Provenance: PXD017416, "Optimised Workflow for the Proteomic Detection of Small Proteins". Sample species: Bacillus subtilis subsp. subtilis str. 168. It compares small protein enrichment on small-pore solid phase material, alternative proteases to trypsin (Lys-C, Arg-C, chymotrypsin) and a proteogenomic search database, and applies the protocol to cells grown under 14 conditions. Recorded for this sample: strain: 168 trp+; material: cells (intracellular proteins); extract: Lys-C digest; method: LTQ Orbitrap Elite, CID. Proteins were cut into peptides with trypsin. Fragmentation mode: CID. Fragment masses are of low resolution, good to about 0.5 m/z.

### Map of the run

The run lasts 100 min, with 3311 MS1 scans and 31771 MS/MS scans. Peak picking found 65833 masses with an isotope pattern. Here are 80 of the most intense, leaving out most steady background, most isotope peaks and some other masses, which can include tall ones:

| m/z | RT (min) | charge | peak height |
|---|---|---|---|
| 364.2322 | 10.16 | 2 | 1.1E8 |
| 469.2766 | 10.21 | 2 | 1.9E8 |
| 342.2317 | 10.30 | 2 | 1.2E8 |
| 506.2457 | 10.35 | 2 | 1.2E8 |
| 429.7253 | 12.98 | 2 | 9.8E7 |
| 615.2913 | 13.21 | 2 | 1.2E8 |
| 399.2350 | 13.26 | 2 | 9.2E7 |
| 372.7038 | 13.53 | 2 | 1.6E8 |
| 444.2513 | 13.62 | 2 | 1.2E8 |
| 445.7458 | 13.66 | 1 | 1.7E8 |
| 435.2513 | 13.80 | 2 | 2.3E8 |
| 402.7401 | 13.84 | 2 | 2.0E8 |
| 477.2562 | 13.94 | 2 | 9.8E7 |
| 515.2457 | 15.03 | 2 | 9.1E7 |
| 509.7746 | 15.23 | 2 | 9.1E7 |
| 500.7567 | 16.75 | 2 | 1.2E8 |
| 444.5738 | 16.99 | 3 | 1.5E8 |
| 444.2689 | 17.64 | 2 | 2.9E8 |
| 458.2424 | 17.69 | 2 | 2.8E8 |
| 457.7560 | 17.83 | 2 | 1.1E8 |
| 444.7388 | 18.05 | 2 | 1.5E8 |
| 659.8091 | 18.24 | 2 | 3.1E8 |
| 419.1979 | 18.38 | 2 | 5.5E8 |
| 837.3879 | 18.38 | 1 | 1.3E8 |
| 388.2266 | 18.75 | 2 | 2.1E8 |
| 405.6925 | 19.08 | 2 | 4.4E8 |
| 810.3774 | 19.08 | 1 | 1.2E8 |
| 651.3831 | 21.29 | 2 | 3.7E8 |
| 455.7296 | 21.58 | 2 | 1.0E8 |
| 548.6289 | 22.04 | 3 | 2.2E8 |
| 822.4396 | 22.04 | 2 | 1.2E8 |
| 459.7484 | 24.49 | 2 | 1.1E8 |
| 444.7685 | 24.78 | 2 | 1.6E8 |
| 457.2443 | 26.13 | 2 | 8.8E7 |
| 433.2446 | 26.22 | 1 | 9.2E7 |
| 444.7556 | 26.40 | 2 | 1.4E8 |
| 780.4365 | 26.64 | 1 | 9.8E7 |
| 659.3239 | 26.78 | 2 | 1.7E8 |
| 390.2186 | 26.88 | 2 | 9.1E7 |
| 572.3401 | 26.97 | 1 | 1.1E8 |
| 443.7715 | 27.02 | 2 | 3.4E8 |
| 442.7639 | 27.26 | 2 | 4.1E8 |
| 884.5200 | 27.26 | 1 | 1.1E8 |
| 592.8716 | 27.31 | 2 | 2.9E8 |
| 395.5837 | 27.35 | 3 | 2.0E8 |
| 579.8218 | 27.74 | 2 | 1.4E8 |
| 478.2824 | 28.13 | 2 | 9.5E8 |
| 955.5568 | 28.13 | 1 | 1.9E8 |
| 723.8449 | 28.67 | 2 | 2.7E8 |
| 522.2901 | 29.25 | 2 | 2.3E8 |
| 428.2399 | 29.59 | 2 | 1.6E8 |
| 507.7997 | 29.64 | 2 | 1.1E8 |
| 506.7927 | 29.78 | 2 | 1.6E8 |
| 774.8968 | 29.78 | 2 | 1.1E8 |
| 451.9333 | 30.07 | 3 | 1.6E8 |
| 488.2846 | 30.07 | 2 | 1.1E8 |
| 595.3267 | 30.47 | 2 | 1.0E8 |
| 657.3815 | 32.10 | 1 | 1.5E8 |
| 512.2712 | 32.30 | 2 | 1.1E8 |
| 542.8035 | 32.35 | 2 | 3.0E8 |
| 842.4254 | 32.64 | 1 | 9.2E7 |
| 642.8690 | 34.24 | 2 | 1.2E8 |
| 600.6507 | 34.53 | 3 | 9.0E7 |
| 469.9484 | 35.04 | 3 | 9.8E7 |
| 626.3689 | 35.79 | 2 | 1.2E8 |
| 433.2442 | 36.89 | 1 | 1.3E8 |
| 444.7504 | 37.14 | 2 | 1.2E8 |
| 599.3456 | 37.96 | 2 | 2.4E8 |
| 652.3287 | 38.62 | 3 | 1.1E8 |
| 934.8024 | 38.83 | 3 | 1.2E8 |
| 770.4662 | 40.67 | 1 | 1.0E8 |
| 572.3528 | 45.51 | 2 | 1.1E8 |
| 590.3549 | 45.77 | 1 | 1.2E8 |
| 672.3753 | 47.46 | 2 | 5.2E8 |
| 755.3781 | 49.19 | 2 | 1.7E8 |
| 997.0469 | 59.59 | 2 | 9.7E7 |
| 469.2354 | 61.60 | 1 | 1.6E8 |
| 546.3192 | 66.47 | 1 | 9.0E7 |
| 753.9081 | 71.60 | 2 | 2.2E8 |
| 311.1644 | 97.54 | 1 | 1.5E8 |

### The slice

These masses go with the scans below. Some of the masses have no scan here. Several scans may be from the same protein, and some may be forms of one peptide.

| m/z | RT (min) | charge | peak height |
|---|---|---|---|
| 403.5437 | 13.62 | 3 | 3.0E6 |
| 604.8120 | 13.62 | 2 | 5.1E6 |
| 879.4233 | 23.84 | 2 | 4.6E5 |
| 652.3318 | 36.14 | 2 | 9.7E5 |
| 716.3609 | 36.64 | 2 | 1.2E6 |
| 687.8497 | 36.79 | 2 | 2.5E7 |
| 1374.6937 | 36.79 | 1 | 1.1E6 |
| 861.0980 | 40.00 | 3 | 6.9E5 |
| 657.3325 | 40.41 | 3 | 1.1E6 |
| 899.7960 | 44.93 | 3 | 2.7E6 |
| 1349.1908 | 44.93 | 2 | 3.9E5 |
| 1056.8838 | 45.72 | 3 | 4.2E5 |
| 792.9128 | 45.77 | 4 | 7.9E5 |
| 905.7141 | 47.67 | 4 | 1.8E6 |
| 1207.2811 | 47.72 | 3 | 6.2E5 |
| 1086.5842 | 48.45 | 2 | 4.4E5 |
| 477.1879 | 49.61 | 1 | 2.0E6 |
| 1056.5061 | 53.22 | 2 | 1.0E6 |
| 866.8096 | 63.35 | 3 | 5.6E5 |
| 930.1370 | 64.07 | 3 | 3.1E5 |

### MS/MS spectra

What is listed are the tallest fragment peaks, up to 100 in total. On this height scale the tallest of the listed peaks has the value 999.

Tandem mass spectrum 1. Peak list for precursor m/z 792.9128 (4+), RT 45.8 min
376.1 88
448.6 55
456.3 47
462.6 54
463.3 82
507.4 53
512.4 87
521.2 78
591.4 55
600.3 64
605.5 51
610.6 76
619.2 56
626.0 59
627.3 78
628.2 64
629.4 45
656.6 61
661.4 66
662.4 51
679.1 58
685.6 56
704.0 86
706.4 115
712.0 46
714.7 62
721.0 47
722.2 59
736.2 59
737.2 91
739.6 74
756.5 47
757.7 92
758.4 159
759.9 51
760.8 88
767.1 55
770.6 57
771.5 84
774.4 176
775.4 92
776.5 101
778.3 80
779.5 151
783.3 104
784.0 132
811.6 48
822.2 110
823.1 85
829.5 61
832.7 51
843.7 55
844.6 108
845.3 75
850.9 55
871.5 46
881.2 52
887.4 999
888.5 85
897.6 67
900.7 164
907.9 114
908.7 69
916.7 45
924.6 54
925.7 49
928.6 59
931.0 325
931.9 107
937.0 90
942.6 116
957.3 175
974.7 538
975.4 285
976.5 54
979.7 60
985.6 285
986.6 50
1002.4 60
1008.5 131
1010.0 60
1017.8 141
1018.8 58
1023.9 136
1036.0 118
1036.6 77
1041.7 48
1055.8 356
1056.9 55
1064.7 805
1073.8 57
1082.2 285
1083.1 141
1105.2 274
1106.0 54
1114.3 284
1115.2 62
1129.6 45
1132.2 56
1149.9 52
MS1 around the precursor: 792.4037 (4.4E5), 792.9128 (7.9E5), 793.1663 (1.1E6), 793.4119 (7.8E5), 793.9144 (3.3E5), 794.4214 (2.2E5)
What each peak is:
y6	706.4
b17^2	778.3
b9	871.5
y16^2	900.7
b28^3	937.0
b10	942.6
y17^2	957.3
b29^3	974.7
y18^2	985.6
y19^2	1036.0
b11	1041.7
y20^2	1064.7
y21^2	1114.3
Hits: {"MRALAIGGTAVGTGINAHPEFGELVSEEITK": "99%"}

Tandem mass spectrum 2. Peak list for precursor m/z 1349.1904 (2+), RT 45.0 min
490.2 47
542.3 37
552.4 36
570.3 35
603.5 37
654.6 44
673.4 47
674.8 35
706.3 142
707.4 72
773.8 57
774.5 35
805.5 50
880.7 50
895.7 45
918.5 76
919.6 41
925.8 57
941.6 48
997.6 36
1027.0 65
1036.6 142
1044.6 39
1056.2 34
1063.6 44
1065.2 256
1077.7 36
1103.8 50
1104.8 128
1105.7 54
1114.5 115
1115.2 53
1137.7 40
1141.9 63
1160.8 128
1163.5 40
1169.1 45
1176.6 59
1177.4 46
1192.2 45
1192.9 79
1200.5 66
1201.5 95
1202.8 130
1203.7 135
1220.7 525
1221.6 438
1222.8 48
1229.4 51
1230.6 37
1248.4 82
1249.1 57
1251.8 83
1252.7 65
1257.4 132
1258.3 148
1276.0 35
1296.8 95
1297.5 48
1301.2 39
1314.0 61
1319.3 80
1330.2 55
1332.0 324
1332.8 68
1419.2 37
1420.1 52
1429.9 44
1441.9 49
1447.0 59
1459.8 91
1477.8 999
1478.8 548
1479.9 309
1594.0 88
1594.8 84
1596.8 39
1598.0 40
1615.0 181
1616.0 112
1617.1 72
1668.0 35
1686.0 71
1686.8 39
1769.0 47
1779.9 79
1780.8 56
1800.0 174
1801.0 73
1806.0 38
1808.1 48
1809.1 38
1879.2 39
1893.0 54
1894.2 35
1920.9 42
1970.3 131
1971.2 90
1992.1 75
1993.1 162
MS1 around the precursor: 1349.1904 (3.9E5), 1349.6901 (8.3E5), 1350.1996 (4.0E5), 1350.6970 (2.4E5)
Relative to scan 1, this peptide measures about 471.26 Da lighter. The peaks in common include scan 1's y6 and y21^2. Moved by the same mass: scan 1's b11 to 570.3 (b7 here).
What each peak is:
y4	490.2
b7-H2O	552.4
b7	570.3
y6	706.3
y6+i	707.4
y7	805.5
b11-H2O	880.7
y8	918.5
y8+i	919.6
y10	1104.8
y10+i	1105.7
y21^2	1114.5
b14-H2O	1202.8
b14-NH3	1203.7
b14	1220.7
b14+i	1221.6
y25-H2O^2	1248.4
y11	1251.8
y11+i	1252.7
y25^2	1257.4
y26^2	1314.0
b16-NH3	1429.9
b16	1447.0
y13-H2O	1459.8
y13	1477.8
y13+i	1478.8
b17	1594.0
b17+i	1594.8
y14	1615.0
y14+i	1616.0
y15-H2O	1668.0
y15	1686.0
b19	1779.9
b19+i	1780.8
y16	1800.0
y16+i	1801.0
b20	1893.0
b20+i	1894.2
y18	1970.3
y18+i	1971.2
b21	1992.1
Hits: {"AIGGTAVGTGINAHPEFGELVSEEITK": "99%"}

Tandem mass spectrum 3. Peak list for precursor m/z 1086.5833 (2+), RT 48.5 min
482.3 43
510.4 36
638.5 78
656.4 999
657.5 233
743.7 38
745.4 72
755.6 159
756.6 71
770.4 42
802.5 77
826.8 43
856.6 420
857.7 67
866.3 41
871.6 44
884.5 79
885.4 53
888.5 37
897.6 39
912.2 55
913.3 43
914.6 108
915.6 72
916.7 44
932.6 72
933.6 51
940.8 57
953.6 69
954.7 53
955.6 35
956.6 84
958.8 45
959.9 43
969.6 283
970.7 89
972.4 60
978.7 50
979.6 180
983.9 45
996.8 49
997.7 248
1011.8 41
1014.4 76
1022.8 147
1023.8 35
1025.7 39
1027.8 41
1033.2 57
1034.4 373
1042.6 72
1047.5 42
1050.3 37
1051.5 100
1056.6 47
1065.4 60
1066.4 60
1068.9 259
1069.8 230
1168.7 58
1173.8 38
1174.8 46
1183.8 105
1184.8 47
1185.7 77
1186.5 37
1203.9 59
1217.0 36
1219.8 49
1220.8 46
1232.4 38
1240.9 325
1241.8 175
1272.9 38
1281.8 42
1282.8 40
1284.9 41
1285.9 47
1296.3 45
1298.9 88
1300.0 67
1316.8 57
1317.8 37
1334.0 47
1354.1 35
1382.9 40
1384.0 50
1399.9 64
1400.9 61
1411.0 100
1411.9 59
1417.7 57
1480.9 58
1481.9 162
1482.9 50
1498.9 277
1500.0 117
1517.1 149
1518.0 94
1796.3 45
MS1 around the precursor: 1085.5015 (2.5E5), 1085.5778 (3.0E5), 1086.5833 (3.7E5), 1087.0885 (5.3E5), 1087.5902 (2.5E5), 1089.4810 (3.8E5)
What each peak is:
y8-H2O	638.5
y8	656.4
y8+i	657.5
b6-NH3	745.4
y9	755.6
y9+i	756.6
b7-NH3	802.5
y10	856.6
y10+i	857.7
b8-H2O	914.6
b8	932.6
b8+i	933.6
y11	969.6
y11+i	970.7
b9-NH3	972.4
y21^2	1022.8
y13	1183.8
y13+i	1184.8
b11-H2O	1185.7
b11-H2O+i	1186.5
y14	1240.9
y14+i	1241.8
b12	1316.8
b12+i	1317.8
y16	1411.0
y16+i	1411.9
b13	1417.7
b14-H2O	1498.9
b14-H2O+i	1500.0
b14	1517.1
b14+i	1518.0
Hits: {"QTFEQQGIGTLLTVPGAAGGVK": "99%"}

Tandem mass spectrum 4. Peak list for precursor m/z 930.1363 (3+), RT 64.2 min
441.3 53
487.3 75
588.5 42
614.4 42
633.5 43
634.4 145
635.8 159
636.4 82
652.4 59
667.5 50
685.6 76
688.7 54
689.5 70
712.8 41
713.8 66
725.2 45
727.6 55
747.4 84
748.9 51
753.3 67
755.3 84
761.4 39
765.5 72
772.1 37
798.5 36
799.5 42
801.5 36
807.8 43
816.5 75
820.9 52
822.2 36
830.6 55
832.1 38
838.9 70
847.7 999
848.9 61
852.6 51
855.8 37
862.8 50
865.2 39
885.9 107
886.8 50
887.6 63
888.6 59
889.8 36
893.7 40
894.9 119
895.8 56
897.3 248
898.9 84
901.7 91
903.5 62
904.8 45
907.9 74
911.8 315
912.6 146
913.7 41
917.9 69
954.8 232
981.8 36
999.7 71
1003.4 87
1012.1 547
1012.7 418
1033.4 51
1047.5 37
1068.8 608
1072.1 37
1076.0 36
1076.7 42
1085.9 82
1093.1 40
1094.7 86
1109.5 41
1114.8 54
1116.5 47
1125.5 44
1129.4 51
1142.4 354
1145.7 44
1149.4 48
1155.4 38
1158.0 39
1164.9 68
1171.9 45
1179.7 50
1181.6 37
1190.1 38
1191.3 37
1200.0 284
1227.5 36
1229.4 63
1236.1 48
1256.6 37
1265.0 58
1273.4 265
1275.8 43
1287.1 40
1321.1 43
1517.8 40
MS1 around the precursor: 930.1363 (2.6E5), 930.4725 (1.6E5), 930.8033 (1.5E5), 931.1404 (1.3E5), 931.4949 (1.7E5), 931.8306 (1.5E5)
What each peak is:
b5-H2O	634.4
y12^2	635.8
b5	652.4
b6-H2O	747.4
y16^2	847.7
b15^2	885.9
y17^2	897.3
y18^2	954.8
y19-H2O^2 or y19-NH3^2	1003.4
y19^2	1012.1
y20^2	1068.8
b9	1094.7
y21^2	1142.4
y22^2	1200.0
y23^2	1273.4
b13	1517.8
Hits: {"EIFDFIDDVPNLVRPANFPEGTPGK isolated at M+1": "75%", "EIFDFIDDVPN[+0.9840]LVRPANFPEGTPGK": "10%", "anything else": "15%"}

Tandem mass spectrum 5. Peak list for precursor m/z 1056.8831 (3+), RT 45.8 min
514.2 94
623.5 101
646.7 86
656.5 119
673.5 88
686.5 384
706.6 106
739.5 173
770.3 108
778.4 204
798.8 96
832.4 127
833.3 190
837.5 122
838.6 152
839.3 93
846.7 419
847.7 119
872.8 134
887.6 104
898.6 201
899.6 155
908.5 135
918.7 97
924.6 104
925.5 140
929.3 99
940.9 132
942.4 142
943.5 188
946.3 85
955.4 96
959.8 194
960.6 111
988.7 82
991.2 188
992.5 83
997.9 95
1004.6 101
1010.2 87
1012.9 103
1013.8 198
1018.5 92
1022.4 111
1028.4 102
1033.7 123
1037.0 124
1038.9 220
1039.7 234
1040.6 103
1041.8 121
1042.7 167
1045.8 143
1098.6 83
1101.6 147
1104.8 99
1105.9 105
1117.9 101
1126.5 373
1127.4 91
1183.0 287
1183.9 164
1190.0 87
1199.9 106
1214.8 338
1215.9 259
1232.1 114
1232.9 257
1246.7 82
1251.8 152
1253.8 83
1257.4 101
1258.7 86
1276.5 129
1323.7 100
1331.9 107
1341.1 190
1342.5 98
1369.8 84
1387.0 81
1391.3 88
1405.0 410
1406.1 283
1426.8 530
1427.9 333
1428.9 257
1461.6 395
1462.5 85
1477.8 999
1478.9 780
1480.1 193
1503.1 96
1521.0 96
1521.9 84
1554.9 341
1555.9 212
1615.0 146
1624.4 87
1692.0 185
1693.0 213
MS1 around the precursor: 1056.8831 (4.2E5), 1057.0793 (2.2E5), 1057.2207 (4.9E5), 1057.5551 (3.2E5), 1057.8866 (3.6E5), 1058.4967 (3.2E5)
Against scan 2, this peptide measures about 471.26 Da heavier. The peaks in common include scan 2's y8, y11, y13 and y25^2. Moved by the same mass: scan 2's b14 to 1692.0 (b18 here).
What each peak is:
b6	656.5
y13^2	739.5
b8	770.3
b18^2	846.7
y8	918.7
b10-H2O	924.6
b10-NH3	925.5
b10	942.4
b20^2	959.8
b12	1098.6
b23^2	1126.5
b25^2	1232.1
y11	1251.8
y25^2	1257.4
b15	1369.8
b28^2	1405.0
b29^2	1461.6
y13	1477.8
y13+i	1478.9
b17	1554.9
b17+i	1555.9
b18	1692.0
b18+i	1693.0
Hits: {"MRALAIGGTAVGTGINAHPEFGELVSEEITK": "99%"}

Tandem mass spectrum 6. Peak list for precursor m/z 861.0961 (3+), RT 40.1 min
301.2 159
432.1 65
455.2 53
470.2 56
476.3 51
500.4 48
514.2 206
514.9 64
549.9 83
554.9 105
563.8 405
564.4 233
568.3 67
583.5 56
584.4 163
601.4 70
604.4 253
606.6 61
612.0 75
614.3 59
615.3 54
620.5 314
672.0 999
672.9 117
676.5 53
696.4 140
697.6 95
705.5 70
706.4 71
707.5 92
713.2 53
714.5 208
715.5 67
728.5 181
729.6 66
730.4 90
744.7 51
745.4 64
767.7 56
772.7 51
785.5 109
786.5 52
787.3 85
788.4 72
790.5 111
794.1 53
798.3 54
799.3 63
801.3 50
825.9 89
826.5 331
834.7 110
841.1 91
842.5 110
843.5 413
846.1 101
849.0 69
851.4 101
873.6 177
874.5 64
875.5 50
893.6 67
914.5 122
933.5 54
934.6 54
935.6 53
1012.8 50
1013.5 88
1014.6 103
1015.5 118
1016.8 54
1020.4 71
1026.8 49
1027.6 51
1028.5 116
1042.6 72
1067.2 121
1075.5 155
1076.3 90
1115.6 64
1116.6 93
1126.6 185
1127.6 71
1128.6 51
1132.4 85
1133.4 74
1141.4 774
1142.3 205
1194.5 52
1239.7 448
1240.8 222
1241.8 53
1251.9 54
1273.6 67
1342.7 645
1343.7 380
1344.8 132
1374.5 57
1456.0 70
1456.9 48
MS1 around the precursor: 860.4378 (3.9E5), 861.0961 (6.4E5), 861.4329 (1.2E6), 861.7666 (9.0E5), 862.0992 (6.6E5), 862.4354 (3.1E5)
What each peak is:
y3	301.2
b11^2	563.8
b12^2	620.5
y13^2	672.0
b7 or y14^2	728.5
b8	785.5
b8+i	786.5
b15^2	790.5
y16^2	834.7
b16-H2O^2	846.1
y9	873.6
y9+i	874.5
b9	914.5
y20^2	1012.8
b10	1027.6
b21^2	1075.5
y11	1116.6
b11	1126.6
b11+i	1127.6
b22^2	1141.4
b12	1239.7
b12+i	1240.8
y13	1342.7
y13+i	1343.7
Hits: {"SGPRC[+57.0215]GIGEIVIPENEPGSSIMPGK": "99%"}

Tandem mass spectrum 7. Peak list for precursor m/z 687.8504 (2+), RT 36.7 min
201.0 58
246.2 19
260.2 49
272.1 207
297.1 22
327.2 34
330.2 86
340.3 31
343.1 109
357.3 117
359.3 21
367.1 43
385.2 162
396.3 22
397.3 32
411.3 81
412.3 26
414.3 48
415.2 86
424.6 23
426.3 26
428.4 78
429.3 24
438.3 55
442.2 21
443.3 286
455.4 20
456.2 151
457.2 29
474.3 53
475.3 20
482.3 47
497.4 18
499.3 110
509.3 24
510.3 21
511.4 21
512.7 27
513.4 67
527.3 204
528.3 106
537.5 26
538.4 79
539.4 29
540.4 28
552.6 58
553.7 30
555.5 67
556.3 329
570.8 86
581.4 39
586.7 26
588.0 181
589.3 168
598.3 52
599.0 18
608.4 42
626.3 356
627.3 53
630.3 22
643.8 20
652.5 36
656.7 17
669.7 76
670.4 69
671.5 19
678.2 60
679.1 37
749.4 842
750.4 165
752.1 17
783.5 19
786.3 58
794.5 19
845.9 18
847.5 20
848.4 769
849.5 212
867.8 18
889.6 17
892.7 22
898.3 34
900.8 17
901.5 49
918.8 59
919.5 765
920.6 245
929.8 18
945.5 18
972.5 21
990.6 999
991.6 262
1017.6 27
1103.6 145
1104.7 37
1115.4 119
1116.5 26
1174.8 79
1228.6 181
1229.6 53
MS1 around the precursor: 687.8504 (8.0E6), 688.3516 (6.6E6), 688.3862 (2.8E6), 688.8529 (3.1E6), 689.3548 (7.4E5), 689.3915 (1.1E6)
What each peak is:
b2	201.0
y2	260.2
b3	272.1
a4	357.3
y3	359.3
b4-H2O	367.1
b4	385.2
b5-H2O	438.3
b5	456.2
b5+i	457.2
y4	474.3
y4+i	475.3
a6	499.3
b6-H2O	509.3
b6	527.3
y11^2	588.0
y5	589.3
b7-H2O	608.4
b7	626.3
b7+i	627.3
y6	749.4
y6+i	750.4
b8	786.3
y7	848.4
y7+i	849.5
y8	919.5
y8+i	920.6
y9-H2O	972.5
y9	990.6
y9+i	991.6
y10	1103.6
y10+i	1104.7
b11	1115.4
b11+i	1116.5
b12	1228.6
b12+i	1229.6
Hits: {"AEAIAAVC[+57.0215]DDVLK": "99%"}

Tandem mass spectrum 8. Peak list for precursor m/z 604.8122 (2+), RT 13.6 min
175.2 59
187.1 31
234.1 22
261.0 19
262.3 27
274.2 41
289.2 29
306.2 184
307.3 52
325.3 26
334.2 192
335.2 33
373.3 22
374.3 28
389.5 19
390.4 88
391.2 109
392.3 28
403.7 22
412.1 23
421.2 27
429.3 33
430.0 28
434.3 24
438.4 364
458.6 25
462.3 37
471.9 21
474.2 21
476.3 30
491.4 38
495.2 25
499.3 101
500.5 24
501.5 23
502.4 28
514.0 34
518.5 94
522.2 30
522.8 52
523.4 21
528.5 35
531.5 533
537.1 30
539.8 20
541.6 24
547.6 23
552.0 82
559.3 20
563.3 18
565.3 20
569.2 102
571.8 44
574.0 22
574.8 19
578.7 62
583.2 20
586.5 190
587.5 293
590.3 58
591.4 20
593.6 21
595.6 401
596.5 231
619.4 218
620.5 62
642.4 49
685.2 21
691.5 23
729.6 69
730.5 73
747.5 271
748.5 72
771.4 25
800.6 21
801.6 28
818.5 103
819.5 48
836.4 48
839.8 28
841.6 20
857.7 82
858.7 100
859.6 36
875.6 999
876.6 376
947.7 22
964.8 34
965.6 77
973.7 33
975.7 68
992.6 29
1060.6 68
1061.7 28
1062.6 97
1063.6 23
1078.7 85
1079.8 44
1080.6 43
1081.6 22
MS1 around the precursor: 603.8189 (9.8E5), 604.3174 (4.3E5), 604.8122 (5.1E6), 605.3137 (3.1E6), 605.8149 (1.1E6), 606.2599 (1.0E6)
What each peak is:
y2	234.1
a2	306.2
b2	334.2
y3	390.4
b3	391.2
b3+i	392.3
a4	434.3
y8^2	438.4
b4	462.3
y4	518.5
y9^2	531.5
b5	590.3
b5+i	591.4
parent-H2O^2	595.6
y5	619.4
y5+i	620.5
y6	747.5
y6+i	748.5
y7-H2O	800.6
y7	818.5
y8	875.6
y8+i	876.6
b9	1062.6
b9+i	1063.6
Hits: {"FWGAQTQRSK": "99%"}

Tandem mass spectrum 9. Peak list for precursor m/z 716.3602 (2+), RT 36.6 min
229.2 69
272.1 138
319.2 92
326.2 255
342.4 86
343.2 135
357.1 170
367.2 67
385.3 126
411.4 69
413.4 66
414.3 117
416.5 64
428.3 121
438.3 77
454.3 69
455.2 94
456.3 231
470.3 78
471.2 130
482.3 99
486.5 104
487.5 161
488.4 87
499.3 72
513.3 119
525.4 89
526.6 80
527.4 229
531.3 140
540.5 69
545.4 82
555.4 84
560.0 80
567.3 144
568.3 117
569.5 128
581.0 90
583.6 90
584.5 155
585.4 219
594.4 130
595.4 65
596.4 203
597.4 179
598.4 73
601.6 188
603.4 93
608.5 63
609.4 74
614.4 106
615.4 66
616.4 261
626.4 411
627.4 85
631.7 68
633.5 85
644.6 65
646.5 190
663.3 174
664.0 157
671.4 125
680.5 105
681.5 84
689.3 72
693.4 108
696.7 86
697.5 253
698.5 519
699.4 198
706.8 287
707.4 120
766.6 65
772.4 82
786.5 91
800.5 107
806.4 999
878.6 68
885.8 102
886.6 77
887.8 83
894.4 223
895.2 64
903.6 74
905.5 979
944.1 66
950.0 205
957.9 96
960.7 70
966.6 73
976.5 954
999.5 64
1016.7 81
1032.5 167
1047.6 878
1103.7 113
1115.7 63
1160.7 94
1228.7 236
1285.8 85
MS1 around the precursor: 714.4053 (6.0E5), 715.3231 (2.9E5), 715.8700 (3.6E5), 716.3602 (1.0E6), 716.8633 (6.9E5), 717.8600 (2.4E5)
What each peak is: -
Hits: unknown

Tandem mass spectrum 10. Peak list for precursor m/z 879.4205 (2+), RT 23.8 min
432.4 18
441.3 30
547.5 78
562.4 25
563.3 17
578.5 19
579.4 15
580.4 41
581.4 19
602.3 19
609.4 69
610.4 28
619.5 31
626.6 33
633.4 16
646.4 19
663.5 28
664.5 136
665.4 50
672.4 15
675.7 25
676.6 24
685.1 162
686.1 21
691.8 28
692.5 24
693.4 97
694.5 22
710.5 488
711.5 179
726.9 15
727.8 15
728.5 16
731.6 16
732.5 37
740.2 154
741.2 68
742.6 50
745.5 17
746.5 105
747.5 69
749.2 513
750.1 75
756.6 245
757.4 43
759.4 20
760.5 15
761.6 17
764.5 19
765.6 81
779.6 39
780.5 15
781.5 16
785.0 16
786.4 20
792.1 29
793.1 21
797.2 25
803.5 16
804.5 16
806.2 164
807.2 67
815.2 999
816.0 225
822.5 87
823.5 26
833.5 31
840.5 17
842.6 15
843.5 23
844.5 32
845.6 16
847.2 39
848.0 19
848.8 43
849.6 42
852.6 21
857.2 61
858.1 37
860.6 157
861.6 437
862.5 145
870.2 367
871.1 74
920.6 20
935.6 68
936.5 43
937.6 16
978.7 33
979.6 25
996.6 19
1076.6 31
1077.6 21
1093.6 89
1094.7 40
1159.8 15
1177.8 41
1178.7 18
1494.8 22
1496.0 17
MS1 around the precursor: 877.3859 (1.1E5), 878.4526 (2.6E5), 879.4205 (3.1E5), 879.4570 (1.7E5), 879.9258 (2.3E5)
What each peak is:
b4-H2O	562.4
b4	580.4
b4+i	581.4
y6	664.5
b5	693.4
b5+i	694.5
y12-H2O^2	740.2
y12^2	749.2
b12^2	756.6
y7	779.6
y7+i	780.5
b13^2	806.2
b6	822.5
b6+i	823.5
parent-H2O^2	870.2
y8	935.6
y8+i	936.5
b7	978.7
b7+i	979.6
b8-NH3	1076.6
b8-NH3+i	1077.6
b8	1093.6
b8+i	1094.7
b12-NH3	1494.8
Hits: {"MEYRIERDTMGEVK isolated at M+1": "99%"}

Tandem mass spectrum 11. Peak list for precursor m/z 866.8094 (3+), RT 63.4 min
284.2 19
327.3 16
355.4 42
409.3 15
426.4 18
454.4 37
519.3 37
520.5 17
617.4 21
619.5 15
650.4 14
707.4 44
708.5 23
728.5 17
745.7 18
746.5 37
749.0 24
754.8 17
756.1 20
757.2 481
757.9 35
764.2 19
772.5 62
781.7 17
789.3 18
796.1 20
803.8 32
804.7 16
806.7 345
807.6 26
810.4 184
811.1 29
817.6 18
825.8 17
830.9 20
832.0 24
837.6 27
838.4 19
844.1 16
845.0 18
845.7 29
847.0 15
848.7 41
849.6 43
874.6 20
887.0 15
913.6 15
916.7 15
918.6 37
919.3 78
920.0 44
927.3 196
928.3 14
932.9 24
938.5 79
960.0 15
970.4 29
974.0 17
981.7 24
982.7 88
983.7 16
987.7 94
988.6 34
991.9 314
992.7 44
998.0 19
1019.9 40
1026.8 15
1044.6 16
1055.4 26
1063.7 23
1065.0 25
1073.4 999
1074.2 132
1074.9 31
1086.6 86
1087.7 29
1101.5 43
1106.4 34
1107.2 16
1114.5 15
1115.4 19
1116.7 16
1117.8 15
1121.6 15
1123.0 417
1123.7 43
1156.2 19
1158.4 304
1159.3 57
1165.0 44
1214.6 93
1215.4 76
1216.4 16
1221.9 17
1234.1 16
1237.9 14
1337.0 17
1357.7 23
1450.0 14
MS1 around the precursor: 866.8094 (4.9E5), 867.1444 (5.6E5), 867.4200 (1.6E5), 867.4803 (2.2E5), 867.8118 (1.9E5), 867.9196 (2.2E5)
What each peak is:
b4	355.4
b5	454.4
b6	617.4
b7	746.5
y13^2	757.2
y14^2	806.7
y21^3	810.4
y16^2	927.3
y17-H2O^2	982.7
b9	987.7
y17^2	991.9
y18^2	1073.4
b10	1086.6
b10+i	1087.7
y19^2	1123.0
y20^2	1158.4
y21^2 or y10-NH3	1214.6
Hits: {"AVLAVYEQLVPALDQLRNTLDEK": "99%"}

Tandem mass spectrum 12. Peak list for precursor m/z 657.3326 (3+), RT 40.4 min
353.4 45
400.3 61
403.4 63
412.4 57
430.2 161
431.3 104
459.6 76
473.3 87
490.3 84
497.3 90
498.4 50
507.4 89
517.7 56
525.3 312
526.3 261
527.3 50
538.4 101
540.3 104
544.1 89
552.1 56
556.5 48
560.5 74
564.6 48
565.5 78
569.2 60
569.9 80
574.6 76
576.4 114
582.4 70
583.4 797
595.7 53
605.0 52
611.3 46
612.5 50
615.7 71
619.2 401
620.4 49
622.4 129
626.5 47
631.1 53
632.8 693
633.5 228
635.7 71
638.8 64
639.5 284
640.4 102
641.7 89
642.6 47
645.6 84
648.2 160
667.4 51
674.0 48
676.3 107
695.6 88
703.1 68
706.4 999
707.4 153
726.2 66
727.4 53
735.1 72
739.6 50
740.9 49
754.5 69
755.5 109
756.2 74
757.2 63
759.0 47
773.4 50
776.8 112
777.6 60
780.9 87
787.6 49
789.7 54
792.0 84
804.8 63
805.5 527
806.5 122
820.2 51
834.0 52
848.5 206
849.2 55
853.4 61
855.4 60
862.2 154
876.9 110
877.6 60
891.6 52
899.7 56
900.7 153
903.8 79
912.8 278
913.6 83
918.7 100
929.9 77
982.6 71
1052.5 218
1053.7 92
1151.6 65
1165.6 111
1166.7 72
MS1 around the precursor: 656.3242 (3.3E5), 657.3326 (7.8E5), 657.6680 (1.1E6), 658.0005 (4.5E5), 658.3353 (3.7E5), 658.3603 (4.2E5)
Compared with scan 2, the neutral mass is about 727.39 Da lighter. The peaks in common include scan 2's y4, y6 and y7. Moved by the same mass: that scan's b19 to 1052.5 (b10 here), b20 to 1165.6 (b11 here).
What each peak is:
y4-NH3	473.3
y4	490.3
b11^2	583.4
y5	619.2
y5+i	620.4
y11^2	626.5
b12^2	632.8
b13^2	676.3
y6	706.4
y6+i	707.4
y13^2	739.6
b14^2	740.9
y7	805.5
y7+i	806.5
b8-H2O	848.5
b16^2	862.2
y16^2	900.7
b17^2	912.8
b10	1052.5
b10+i	1053.7
b11	1165.6
b11+i	1166.7
Hits: {"GINAHPEFGELVSEEITK": "99%"}

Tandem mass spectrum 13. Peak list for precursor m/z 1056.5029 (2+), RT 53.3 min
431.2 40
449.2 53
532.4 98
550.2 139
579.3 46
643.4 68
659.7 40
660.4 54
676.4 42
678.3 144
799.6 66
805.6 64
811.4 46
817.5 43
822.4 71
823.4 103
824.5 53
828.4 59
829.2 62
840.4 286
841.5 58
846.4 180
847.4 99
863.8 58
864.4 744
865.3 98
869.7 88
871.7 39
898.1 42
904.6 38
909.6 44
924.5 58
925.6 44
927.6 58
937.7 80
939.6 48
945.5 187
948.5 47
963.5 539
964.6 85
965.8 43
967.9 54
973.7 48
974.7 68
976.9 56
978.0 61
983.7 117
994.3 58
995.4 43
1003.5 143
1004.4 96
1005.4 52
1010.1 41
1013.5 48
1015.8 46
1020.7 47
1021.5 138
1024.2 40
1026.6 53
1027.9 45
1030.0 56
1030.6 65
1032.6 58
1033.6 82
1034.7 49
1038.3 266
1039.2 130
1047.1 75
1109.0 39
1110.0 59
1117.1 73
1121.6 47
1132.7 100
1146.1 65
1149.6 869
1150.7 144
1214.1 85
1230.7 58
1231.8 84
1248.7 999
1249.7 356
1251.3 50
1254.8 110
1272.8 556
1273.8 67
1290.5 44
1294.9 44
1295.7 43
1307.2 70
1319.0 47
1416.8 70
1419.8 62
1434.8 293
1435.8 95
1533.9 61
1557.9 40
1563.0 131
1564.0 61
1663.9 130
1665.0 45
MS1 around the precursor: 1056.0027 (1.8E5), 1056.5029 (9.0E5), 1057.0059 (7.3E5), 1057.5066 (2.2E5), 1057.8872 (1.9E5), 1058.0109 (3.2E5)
What each peak is:
y5-H2O	431.2
y5	449.2
y6-H2O	532.4
y6	550.2
b5	579.3
y7-H2O	660.4
b6-NH3	676.4
y7	678.3
b7-H2O	822.4
b7-NH3	823.4
b7-NH3+i	824.5
b7	840.4
b7+i	841.5
y8-H2O	846.4
y8-H2O+i	847.4
y8	864.4
y8+i	865.3
a8	909.6
y9-H2O	945.5
y9	963.5
y9+i	964.6
b18^2	983.7
b9-H2O	1032.6
b9-NH3	1033.6
b9-NH3+i	1034.7
b10-NH3	1132.7
b10	1149.6
b10+i	1150.7
b11-H2O	1230.7
b11-NH3	1231.8
b11	1248.7
b11+i	1249.7
y12-H2O	1254.8
y12	1272.8
y12+i	1273.8
b12-H2O	1416.8
y13	1419.8
b12	1434.8
b12+i	1435.8
y14	1533.9
b13	1563.0
b13+i	1564.0
b14	1663.9
b14+i	1665.0
Hits: {"GKYDDNFPLVVWQTGSGTQ": "99%"}

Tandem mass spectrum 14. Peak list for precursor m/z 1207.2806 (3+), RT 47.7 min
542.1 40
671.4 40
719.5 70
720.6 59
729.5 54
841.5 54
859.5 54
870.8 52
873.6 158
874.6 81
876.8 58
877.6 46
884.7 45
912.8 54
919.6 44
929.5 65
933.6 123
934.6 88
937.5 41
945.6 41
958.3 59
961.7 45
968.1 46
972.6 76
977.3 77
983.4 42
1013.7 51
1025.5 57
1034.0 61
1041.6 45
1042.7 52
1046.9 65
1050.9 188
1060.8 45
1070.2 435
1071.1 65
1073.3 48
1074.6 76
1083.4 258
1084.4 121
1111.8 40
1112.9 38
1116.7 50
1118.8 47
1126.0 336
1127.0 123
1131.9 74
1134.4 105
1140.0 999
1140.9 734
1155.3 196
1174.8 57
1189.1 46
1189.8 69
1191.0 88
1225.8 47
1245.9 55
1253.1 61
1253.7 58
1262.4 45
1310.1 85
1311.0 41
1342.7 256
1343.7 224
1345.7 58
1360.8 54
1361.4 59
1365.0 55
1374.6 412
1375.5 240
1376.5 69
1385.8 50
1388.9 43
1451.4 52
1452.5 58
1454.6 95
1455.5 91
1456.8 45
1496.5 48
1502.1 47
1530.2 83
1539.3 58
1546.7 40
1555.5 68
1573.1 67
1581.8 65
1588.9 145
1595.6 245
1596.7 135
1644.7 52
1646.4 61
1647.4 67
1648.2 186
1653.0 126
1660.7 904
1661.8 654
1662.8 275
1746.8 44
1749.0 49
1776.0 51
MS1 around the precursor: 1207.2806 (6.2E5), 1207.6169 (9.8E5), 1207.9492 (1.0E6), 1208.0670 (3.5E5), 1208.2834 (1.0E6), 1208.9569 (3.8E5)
Against scan 6, this peptide measures about 1038.55 Da heavier. Recurring here: that scan's y9, y11 and y13. Moved by the same mass, divided by the ion's charge: scan 6's b11^2 to 1083.4 (b20^2 here), b15^2 to 1310.1 (b24^2 here), b22^2 to 1660.7 (b31^2 here).
What each peak is:
y7	719.5
y9	873.6
y9+i	874.6
b18^2	977.3
b20^2	1083.4
y11	1116.7
b21^2 or b32^3	1140.0
b24^2	1310.1
y13	1342.7
y13+i	1343.7
b25^2	1374.6
b27^2	1451.4
b31^2	1660.7
b16-H2O	1749.0
Hits: {"IANDVRWLASGPRC[+57.0215]GIGEIVIPENEPGSSIMPGK": "90%"}

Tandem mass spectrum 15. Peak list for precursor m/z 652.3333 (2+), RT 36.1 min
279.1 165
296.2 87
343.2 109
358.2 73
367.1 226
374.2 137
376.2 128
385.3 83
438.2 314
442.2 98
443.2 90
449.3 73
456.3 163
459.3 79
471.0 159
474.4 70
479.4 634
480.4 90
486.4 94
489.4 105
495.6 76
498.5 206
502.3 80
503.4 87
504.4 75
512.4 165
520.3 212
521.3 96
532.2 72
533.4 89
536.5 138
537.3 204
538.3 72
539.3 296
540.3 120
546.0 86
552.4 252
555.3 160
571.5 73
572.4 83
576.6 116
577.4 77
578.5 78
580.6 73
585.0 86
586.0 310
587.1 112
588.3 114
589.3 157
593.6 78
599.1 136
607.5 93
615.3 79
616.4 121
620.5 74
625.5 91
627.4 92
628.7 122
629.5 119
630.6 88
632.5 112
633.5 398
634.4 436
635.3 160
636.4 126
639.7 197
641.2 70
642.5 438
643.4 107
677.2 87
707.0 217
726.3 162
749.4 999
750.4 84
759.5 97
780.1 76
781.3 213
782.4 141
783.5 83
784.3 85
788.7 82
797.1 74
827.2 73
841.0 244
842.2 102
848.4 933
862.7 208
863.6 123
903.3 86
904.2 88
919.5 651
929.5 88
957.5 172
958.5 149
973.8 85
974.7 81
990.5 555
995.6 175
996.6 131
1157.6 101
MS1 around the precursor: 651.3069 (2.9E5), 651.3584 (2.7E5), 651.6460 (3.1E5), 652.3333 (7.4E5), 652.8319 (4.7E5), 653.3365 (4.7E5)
Against scan 7, the neutral mass is about 71.03 Da lighter. Shared peaks include that scan's y4, y5, y6, y7, y8 and y9. Shifted by that mass: that scan's b5 to 385.3 (b4 here), b6 to 456.3 (b5 here), b7 to 555.3 (b6 here), b12 to 1157.6 (b11 here).
What each peak is:
b3-H2O	296.2
b4	385.3
b5-H2O	438.2
b5	456.3
y4	474.4
b6-H2O	537.3
b6-H2O+i	538.3
b6	555.3
y5-H2O	571.5
y5	589.3
y6	749.4
y6+i	750.4
y7	848.4
y8	919.5
y9	990.5
b11	1157.6
Hits: {"EAIAAVC[+57.0215]DDVLK": "99%"}

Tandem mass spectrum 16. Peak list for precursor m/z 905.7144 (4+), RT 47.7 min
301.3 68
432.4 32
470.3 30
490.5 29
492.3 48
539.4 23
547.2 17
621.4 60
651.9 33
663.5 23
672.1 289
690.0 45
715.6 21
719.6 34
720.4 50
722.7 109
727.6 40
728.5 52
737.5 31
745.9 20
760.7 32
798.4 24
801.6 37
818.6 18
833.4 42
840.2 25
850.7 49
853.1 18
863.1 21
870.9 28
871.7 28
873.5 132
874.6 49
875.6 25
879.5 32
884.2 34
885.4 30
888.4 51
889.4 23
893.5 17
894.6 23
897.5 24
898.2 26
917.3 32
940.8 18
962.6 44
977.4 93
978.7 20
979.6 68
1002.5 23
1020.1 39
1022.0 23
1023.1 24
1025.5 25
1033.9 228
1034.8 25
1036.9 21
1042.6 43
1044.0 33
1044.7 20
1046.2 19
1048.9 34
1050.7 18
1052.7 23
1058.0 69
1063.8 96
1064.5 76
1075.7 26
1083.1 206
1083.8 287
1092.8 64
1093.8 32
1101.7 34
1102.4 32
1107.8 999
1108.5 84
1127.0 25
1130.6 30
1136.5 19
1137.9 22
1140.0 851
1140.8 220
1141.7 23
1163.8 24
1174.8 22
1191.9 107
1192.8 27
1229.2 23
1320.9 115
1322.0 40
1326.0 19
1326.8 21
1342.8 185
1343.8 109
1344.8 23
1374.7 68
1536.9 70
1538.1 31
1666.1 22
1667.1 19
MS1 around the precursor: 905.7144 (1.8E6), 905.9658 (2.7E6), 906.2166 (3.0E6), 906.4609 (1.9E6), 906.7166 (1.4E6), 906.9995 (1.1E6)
Same neutral mass as scan 14, in a different charge state and at about the same time. Shared peaks include that scan's b18^2, b20^2, y9 and y13.
What each peak is:
y3	301.3
y4	432.4
y13^2	672.1
b20^3	722.7
y9	873.5
y9+i	874.6
b18^2	977.4
y10	1002.5
b19^2	1033.9
b30^3 or y30-H2O^3	1063.8
b20^2	1083.1
y21^2	1092.8
b21^2 or b32^3	1140.0
y26^2	1326.8
y13	1342.8
y13+i	1343.8
y15-H2O	1536.9
y15-H2O+i	1538.1
Hits: {"IANDVRWLASGPRC[+57.0215]GIGEIVIPENEPGSSIMPGK": "90%"}

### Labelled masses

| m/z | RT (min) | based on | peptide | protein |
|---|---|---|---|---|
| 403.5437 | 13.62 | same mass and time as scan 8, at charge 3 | FWGAQTQRSK | fumC |
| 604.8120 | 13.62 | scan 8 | FWGAQTQRSK | fumC |
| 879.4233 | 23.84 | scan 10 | MEYRIERDTMGEVK isolated at M+1 | fumC |
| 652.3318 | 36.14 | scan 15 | EAIAAVC[+57.0215]DDVLK | fumC |
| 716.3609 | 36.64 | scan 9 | no label | - |
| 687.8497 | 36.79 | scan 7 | AEAIAAVC[+57.0215]DDVLK | fumC |
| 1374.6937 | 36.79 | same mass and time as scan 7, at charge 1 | AEAIAAVC[+57.0215]DDVLK | fumC |
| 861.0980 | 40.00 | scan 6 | SGPRC[+57.0215]GIGEIVIPENEPGSSIMPGK | fumC |
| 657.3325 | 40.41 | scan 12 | GINAHPEFGELVSEEITK | fumC |
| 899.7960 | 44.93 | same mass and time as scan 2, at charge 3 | AIGGTAVGTGINAHPEFGELVSEEITK | fumC |
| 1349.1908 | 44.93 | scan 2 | AIGGTAVGTGINAHPEFGELVSEEITK | fumC |
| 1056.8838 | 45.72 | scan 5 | MRALAIGGTAVGTGINAHPEFGELVSEEITK | fumC |
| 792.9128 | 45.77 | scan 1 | MRALAIGGTAVGTGINAHPEFGELVSEEITK | fumC |
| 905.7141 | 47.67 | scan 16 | IANDVRWLASGPRC[+57.0215]GIGEIVIPENEPGSSIMPGK | fumC |
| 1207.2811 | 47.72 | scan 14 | IANDVRWLASGPRC[+57.0215]GIGEIVIPENEPGSSIMPGK | fumC |
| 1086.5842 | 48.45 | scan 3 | QTFEQQGIGTLLTVPGAAGGVK | purR |
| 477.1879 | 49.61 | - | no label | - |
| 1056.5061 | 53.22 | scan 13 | GKYDDNFPLVVWQTGSGTQ | fumC |
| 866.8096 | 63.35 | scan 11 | AVLAVYEQLVPALDQLRNTLDEK | fumC |
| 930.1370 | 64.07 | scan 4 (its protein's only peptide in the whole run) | EIFDFIDDVPNLVRPANFPEGTPGK isolated at M+1 (modification uncertain) | ymdB (rests on one peptide) |

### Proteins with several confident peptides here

- Scans 1, 2, 5, 6, 7, 8, 10, 11, 12, 13, 14, 15 and 16: 11 peptides of Fumarate hydratase class II (fumC, P07343). These scans cover residues 1-14, 20-29, 69-100, 150-172, 220-250 and 289-322 of its 462 residues.